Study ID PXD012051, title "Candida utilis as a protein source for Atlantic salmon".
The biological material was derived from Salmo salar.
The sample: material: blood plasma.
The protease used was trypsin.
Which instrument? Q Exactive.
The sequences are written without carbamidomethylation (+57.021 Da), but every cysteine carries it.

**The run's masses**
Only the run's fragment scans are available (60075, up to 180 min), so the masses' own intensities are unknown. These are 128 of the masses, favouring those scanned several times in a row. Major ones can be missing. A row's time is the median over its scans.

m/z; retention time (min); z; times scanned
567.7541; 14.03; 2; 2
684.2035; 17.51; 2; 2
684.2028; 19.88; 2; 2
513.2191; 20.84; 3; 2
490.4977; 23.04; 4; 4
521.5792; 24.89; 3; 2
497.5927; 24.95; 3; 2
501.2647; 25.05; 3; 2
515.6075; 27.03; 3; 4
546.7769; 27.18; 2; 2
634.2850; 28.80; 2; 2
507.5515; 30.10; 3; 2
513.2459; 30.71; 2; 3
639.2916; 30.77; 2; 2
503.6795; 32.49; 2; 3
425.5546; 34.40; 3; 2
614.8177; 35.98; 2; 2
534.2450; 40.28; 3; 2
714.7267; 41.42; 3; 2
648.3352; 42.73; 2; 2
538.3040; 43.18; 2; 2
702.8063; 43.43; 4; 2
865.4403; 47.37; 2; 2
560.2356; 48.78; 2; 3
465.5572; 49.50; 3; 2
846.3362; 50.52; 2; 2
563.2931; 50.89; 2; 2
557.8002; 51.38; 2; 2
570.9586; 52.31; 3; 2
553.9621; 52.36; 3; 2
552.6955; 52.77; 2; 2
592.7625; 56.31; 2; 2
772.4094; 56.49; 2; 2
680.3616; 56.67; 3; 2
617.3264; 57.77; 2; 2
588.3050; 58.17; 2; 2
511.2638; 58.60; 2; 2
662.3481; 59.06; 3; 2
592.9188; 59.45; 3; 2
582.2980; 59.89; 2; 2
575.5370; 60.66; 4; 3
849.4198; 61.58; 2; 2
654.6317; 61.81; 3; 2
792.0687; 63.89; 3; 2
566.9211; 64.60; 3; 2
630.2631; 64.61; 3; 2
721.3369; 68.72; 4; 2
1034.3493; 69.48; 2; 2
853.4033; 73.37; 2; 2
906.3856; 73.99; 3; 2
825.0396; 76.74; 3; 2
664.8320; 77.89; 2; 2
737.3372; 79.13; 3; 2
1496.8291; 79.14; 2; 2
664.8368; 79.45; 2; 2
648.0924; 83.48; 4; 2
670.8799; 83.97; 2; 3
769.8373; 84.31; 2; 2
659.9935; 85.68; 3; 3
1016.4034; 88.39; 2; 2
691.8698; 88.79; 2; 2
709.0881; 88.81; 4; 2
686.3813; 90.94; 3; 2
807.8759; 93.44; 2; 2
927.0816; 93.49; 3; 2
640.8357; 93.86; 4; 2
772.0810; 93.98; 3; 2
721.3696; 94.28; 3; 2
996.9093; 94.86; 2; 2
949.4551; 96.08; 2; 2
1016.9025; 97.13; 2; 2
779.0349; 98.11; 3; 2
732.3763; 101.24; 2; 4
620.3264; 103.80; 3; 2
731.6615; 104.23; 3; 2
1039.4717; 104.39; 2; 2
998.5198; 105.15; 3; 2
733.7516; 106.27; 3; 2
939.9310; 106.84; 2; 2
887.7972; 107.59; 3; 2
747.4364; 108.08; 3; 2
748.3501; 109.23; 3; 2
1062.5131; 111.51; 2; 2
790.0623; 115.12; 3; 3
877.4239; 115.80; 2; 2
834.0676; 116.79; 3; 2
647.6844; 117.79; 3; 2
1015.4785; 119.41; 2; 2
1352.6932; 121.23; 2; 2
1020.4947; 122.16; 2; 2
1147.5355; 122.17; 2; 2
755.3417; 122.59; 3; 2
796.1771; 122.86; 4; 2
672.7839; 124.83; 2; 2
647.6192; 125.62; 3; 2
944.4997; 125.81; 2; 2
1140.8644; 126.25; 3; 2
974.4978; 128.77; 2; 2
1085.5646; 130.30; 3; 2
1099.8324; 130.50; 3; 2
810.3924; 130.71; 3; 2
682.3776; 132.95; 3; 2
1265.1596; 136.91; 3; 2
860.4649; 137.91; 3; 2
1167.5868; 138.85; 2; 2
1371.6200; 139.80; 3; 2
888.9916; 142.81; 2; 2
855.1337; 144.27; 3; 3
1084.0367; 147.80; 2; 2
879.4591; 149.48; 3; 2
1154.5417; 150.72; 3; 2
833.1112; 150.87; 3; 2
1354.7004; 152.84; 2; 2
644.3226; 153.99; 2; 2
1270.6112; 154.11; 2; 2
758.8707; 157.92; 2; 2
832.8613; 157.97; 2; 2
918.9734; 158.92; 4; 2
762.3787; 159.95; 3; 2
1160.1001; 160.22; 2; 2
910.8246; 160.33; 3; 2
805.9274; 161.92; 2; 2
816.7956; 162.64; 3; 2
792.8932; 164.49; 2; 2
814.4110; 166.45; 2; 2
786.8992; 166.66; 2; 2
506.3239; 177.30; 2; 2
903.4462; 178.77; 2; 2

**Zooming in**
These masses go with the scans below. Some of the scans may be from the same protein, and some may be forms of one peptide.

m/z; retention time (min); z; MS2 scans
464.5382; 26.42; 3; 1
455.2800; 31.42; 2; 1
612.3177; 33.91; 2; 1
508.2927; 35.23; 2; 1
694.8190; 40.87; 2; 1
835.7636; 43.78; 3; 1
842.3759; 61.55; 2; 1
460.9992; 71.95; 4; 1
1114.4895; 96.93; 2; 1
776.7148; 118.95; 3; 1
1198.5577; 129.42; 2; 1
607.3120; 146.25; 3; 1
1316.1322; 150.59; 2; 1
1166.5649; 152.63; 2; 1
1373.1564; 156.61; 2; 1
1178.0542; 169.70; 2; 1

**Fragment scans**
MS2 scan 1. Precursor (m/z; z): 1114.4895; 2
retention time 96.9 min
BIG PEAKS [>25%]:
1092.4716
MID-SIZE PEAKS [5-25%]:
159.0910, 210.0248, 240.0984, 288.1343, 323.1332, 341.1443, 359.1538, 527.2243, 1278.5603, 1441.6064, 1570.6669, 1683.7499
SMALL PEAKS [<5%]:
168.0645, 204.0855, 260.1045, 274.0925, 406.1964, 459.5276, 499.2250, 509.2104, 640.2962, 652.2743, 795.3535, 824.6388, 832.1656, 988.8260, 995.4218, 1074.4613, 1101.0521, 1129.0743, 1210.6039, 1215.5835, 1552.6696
Peak labels:
159.0910,W immonium
240.0984,b2-H2O
288.1343,TW internal
341.1443,b3-H2O
359.1538,b3
406.1964,IEY internal
527.2243,b4-H2O
652.2743,y5
995.4218,y8
1074.4613,y9-H2O
1092.4716,y9
1278.5603,y10
1441.6064,y11
1552.6696,y12-H2O
1570.6669,y12
1683.7499,y13
Candidate: EQTWIEYWPSQQECTSR
Assignment confidence: almost certain, 99%

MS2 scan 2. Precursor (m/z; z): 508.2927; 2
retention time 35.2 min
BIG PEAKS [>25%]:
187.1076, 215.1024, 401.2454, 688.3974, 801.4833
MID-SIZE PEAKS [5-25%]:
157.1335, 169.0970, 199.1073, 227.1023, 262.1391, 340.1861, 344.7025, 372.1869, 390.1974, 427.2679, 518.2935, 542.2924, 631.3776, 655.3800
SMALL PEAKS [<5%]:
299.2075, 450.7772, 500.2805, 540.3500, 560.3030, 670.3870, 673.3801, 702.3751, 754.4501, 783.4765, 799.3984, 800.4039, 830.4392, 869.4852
Peak labels:
187.1076,a2
215.1024,b2
262.1391,y2
299.2075,GLK internal
344.7025,y6++
372.1869,y3-H2O
390.1974,y3
401.2454,y7++
427.2679,GLKQ internal
450.7772,y8++
500.2805,y4-H2O
518.2935,y4
631.3776,y5
670.3870,y6-H2O
688.3974,y6
754.4501,b7
783.4765,y7-H2O
801.4833,y7
Candidate: DVLGLKQDK
Assignment confidence: almost certain, 99%

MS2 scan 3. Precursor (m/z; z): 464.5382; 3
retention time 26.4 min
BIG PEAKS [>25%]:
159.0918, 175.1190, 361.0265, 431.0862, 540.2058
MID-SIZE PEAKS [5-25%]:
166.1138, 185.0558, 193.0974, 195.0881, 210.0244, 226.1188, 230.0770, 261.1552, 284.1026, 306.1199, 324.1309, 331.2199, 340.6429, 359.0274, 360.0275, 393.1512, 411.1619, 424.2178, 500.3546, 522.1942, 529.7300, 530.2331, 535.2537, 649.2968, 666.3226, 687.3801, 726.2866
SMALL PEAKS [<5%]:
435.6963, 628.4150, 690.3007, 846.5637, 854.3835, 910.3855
Peak labels:
159.0918,W immonium
195.0881,b2
261.1552,y2
306.1199,b3-H2O
324.1309,b3
393.1512,b4-H2O
411.1619,b4
424.2178,y3
522.1942,b5-H2O
535.2537,y4-NH3
540.2058,b5
649.2968,y5-NH3
666.3226,y5
726.2866,b6
Candidate: HGESEWNQYNK
Assignment confidence: almost certain, 99%

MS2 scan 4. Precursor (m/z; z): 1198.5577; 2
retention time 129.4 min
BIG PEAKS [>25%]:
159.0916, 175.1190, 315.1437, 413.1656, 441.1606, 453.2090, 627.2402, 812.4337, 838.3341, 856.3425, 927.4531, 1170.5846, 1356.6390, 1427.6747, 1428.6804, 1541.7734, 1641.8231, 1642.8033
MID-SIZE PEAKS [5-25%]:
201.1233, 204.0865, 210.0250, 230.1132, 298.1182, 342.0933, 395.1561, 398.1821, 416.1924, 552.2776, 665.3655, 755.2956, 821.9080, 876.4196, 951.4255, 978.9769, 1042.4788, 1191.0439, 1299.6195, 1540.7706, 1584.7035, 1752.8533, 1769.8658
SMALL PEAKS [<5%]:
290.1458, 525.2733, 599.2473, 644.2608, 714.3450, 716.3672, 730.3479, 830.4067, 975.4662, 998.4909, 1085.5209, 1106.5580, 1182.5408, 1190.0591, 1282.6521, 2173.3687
Peak labels:
159.0916,W immonium
175.1190,y1
230.1132,QT internal
290.1458,y2
315.1437,WQ internal
342.0933,b3
398.1821,WQT-H2O internal
413.1656,a4
416.1924,WQT internal
441.1606,b4
453.2090,y3
552.2776,y4
599.2473,a5
627.2402,b5
665.3655,y5
714.3450,y12++
755.2956,b6
812.4337,y6
838.3341,b7-H2O
856.3425,b7
876.4196,y15-H2O++
927.4531,y7
951.4255,b8-H2O
1042.4788,y8
1085.5209,y18++
1170.5846,y9
1190.0591,prec-NH3++
1299.6195,y10
1356.6390,y11
1427.6747,y12
1428.6804,y12 isotope
1540.7706,y13
1541.7734,y13 isotope
1584.7035,b14
1641.8231,y14
1752.8533,y15-NH3
1769.8658,y15
Candidate: [Gln->pyro-Glu]-QDDVWQTLAGEKDDFLVYDR
Assignment confidence: almost certain, 99%

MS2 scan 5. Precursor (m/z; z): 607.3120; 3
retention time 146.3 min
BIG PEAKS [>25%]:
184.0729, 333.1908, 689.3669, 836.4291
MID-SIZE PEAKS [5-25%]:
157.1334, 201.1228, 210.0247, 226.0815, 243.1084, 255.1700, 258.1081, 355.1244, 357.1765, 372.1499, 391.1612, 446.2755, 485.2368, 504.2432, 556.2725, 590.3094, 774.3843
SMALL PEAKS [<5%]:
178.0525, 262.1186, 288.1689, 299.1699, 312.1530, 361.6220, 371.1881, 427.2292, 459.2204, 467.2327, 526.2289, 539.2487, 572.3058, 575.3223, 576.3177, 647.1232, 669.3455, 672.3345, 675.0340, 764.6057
Peak labels:
157.1334,a2
299.1699,b3
333.1908,y2
357.1765,NEL internal
372.1499,NQE internal
391.1612,FNE internal
427.2292,b4
446.2755,y3
485.2368,INQE internal
504.2432,LFNE internal
539.2487,b5-NH3
556.2725,b5
575.3223,y4
669.3455,b6
672.3345,y5-NH3
689.3669,y5
836.4291,y6
Candidate: AINQELSDLFNELWK
Assignment confidence: almost certain, 99%

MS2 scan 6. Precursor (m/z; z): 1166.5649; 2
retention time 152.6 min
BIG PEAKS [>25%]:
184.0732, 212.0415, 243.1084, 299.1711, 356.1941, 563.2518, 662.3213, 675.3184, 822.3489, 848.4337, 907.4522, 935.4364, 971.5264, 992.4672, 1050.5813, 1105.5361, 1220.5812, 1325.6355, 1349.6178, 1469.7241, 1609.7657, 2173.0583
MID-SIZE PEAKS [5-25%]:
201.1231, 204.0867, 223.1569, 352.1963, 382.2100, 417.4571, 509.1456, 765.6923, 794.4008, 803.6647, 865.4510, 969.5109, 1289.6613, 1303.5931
Peak labels:
356.1941,INQ internal
563.2518,b4
662.3213,b5
675.3184,b11++
822.3489,b6
935.4364,b7
992.4672,b8
1105.5361,b9
1220.5812,b10
1349.6178,b11
1609.7657,b13
Candidate: NYREVCLGIDEFINQITTF
Assignment confidence: almost certain, 99%

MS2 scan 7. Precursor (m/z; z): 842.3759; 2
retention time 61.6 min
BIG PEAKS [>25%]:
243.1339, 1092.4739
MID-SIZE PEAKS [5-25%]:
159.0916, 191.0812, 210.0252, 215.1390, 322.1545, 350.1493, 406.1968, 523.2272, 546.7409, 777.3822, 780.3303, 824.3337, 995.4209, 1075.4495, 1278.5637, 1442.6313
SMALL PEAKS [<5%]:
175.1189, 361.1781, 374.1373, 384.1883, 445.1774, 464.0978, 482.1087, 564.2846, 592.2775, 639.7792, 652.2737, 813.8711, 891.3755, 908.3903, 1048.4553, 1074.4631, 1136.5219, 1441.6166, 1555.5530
Relative to scan 1, the neutral mass is about 544.23 Da lighter. The peaks in common include that scan's y5, y8, y9, y10 and y11.
Peak labels:
159.0916,W immonium
175.1189,y1
215.1390,a2
243.1339,b2
322.1545,YW-CO internal
350.1493,YW internal
406.1968,b3
523.2272,y4
546.7409,y9++
564.2846,a4
592.2775,b4
639.7792,y10++
652.2737,y5
780.3303,y6
908.3903,y7
995.4209,y8
1074.4631,y9-H2O
1075.4495,y9-NH3
1092.4739,y9
1278.5637,y10
1441.6166,y11
1442.6313,y11 isotope
Candidate: IEYWPSQQECTSR
Assignment confidence: almost certain, 99%

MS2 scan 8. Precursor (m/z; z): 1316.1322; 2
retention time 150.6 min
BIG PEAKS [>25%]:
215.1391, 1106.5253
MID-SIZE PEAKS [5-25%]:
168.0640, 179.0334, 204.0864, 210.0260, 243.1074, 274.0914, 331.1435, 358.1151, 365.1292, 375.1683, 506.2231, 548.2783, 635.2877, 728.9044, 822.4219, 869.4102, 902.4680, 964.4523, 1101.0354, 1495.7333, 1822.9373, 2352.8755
Peak labels:
215.1391,y2
243.1074,NQ internal
331.1435,CLG internal
365.1292,FGC internal
375.1683,y3
548.2783,b4
869.4102,b14++
1106.5253,b9
1495.7333,b12
Candidate: YREVCLGIDEFINQITTFGCPV
Assignment confidence: highly likely, 90%

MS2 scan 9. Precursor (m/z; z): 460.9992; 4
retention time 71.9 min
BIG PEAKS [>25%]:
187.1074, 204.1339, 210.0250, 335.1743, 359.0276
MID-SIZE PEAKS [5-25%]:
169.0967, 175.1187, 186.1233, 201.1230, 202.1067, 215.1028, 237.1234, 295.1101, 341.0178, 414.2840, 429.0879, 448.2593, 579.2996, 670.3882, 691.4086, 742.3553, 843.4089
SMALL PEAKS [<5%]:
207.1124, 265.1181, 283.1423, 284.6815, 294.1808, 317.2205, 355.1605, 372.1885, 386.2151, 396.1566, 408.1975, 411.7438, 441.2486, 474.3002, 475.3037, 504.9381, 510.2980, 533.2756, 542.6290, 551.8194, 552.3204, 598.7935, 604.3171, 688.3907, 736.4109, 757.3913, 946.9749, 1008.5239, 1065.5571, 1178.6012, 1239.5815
Peak labels:
186.1233,y2-H2O
187.1074,a2
204.1339,y2
215.1028,b2
237.1234,TY-CO internal
265.1181,TY internal
295.1101,YM internal
335.1743,y3
372.1885,KQD internal
396.1566,TYM internal
408.1975,YMI internal
448.2593,y4
504.9381,y13+++
542.6290,y14+++
579.2996,y5
598.7935,y10-H2O++
742.3553,y6
843.4089,y7
Candidate: DVLGLKQDKTYMIMGK as its M+1 isotope
Assignment confidence: almost certain, 98%

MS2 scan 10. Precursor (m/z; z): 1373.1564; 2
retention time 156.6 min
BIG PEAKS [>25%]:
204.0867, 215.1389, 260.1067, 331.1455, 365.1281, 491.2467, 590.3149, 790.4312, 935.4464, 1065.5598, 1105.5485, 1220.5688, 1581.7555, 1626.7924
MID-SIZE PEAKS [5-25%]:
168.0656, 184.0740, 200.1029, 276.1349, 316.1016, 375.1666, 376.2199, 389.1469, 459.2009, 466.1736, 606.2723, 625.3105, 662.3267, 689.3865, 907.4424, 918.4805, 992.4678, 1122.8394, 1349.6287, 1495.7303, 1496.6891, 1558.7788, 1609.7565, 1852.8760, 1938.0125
Against scan 8, this peptide measures about 114.05 Da heavier. The peaks in common include that scan's y2 and y3. Shifted by that mass: scan 8's b4 to 662.3267 (b5 here), b9 to 1220.5688 (b10 here), b12 to 1609.7565 (b13 here).
Peak labels:
215.1389,y2
260.1067,b2-H2O
331.1455,CLG internal
365.1281,FGC internal
375.1666,y3
389.1469,EVC internal
466.1736,TFGC internal
662.3267,b5
907.4424,a7
935.4464,b7
992.4678,b8
1105.5485,b9
1220.5688,b10
1349.6287,b11
1496.6891,b12
1609.7565,b13
Candidate: NYREVCLGIDEFINQITTFGCPV
Assignment confidence: highly likely, 90%

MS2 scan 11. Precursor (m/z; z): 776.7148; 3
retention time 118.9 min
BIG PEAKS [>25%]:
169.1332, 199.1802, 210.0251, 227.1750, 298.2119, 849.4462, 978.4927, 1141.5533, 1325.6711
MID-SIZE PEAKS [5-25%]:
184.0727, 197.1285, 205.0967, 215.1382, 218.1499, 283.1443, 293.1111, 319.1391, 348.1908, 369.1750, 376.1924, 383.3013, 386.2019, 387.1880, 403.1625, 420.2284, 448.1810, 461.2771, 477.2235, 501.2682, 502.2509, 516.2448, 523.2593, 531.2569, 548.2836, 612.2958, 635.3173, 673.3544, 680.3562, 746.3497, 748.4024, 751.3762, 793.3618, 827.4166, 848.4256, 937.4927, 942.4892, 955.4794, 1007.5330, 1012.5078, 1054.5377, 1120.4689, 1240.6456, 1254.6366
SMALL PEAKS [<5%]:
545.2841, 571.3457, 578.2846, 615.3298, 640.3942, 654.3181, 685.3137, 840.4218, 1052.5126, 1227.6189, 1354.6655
Peak labels:
205.0967,b2
319.1391,b3
386.2019,y3-H2O
387.1880,y3-NH3
448.1810,b4
612.2958,y9-NH3++
680.3562,y5
827.4166,y6
848.4256,y13++
937.4927,y7-H2O
955.4794,y7
1054.5377,y8
1240.6456,y9
1354.6655,y10
Candidate: FGNEIAGFHNWVQFYLQEK as its M+1 isotope
Assignment confidence: highly likely, 90%

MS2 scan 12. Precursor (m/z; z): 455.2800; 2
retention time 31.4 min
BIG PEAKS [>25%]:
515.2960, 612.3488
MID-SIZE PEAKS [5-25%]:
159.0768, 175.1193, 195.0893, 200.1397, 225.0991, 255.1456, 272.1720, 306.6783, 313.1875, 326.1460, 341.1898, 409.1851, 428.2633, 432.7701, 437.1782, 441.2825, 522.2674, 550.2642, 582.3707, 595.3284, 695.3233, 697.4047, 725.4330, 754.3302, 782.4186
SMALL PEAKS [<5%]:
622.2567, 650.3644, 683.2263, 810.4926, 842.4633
Peak labels:
175.1193,y1
255.1456,y2-NH3
272.1720,y2
306.6783,y5++
515.2960,y4
612.3488,y5
725.4330,y6
Candidate: LAIPKDPR
Assignment confidence: almost certain, 99%

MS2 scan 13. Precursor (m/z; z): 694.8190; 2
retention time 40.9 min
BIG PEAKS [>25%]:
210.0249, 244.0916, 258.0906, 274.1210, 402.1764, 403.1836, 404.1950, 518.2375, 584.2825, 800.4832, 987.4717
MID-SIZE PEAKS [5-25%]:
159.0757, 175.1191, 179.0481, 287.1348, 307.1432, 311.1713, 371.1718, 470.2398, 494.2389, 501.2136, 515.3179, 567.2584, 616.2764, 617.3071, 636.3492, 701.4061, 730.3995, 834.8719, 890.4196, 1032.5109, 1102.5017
Peak labels: no ion series assigned
Candidate: no reliable match

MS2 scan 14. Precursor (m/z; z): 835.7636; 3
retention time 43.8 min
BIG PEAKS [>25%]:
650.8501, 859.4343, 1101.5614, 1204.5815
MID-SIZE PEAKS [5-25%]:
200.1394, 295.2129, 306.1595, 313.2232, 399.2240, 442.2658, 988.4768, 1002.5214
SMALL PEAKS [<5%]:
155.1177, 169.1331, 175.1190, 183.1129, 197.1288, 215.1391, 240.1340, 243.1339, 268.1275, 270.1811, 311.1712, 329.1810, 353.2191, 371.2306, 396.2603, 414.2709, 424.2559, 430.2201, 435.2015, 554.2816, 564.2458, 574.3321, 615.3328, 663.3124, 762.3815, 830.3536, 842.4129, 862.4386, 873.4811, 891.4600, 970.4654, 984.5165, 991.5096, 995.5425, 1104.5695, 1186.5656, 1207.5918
Peak labels: no ion series assigned
Candidate: none found

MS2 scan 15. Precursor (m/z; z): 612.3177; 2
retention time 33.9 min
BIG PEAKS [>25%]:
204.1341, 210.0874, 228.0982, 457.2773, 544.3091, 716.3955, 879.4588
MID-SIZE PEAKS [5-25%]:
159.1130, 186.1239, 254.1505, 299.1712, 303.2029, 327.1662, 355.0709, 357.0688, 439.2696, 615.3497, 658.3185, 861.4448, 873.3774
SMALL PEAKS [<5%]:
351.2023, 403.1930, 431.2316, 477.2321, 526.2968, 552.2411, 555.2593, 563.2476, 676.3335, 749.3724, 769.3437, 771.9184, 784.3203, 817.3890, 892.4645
Peak labels:
186.1239,y2-H2O
204.1341,y2
228.0982,b3-H2O
254.1505,PGV internal
299.1712,y7-H2O++
303.2029,y3
327.1662,b4-H2O
431.2316,y9-H2O++
457.2773,y5
526.2968,y6-H2O
544.3091,y6
615.3497,y7
716.3955,y8
861.4448,y9-H2O
879.4588,y9
Candidate: ASSVYTASPGVGK
Assignment confidence: almost certain, 99%

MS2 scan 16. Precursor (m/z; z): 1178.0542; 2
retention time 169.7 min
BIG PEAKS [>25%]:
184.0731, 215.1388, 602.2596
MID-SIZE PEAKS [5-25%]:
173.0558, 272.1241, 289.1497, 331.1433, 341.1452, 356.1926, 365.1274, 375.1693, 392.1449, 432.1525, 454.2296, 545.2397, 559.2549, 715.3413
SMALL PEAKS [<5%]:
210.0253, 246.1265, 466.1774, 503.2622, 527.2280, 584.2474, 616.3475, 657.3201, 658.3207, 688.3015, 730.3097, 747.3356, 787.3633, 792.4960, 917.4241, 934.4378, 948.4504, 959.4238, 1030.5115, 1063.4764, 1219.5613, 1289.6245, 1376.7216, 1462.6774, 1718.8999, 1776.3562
Compared with scan 8, the neutral mass is about 276.16 Da lighter. Recurring here: scan 8's y2 and y3. Moved by the same mass: that scan's b4 to 272.1241 (b2 here), b12 to 1219.5613 (b10 here).
Peak labels:
173.0558,b1
215.1388,y2
272.1241,b2
331.1433,CLG internal
356.1926,INQ internal
365.1274,FGC internal
375.1693,y3
392.1449,DEF internal
432.1525,b3
466.1774,TFGC internal
503.2622,FINQ internal
527.2280,b4-H2O
545.2397,b4
584.2474,b5-H2O
602.2596,b5
715.3413,b6
959.4238,b8
1219.5613,b10
Candidate: [Carbamyl]-EVCLGIDEFINQITTFGCPV
Assignment confidence: highly likely, 90%

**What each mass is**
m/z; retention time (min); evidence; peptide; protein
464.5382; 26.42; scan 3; HGESEWNQYNK; Phosphoglycerate mutase (B5DGT9)
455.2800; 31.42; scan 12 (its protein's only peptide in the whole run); LAIPKDPR; Protein c-ets-1-B isoform X1 (A0ABM3DLY5) (rests on one peptide)
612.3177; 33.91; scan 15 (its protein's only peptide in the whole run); ASSVYTASPGVGK; Macrophage receptor MARCO-like isoform X1 (A0A1S3NXV2) (rests on one peptide)
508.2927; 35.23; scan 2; DVLGLKQDK; Complement C3 (A0A1S3QRL5)
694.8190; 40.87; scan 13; unknown; -
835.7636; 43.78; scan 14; unknown; -
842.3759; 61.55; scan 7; IEYWPSQQECTSR; Complement C3 (A0A1S3QRL5)
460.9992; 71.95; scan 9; DVLGLKQDKTYMIMGK as its M+1 isotope; Complement C3 (A0A1S3QRL5)
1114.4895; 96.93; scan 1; EQTWIEYWPSQQECTSR; Complement C3 (A0A1S3QRL5)
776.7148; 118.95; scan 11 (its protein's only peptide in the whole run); FGNEIAGFHNWVQFYLQEK as its M+1 isotope; endouc (rests on one peptide)
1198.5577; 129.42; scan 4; [Gln->pyro-Glu]-QDDVWQTLAGEKDDFLVYDR; selenop
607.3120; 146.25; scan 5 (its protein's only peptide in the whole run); AINQELSDLFNELWK; endouc (rests on one peptide)
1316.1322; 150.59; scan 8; YREVCLGIDEFINQITTFGCPV; Complement C3 (A0A1S3QRL5)
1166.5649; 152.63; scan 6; NYREVCLGIDEFINQITTF; Complement C3 (A0A1S3QRL5)
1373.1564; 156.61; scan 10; NYREVCLGIDEFINQITTFGCPV; Complement C3 (A0A1S3QRL5)
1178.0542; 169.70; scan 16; [Carbamyl]-EVCLGIDEFINQITTFGCPV; Complement C3 (A0A1S3QRL5)

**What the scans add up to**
- Scans 1, 2, 6, 7, 8, 9, 10 and 16: 8 peptides of Complement C3 (LOC106595495, A0A1S3QRL5). These scans cover residues 1589-1604 and 1625-1664 of its 1664 residues.
- Scans 5 and 11: 2 peptides of Uridylate-specific endoribonuclease (endouc, A0A1S3KQ48). These scans cover residues 30-44 and 191-209 of its 311 residues.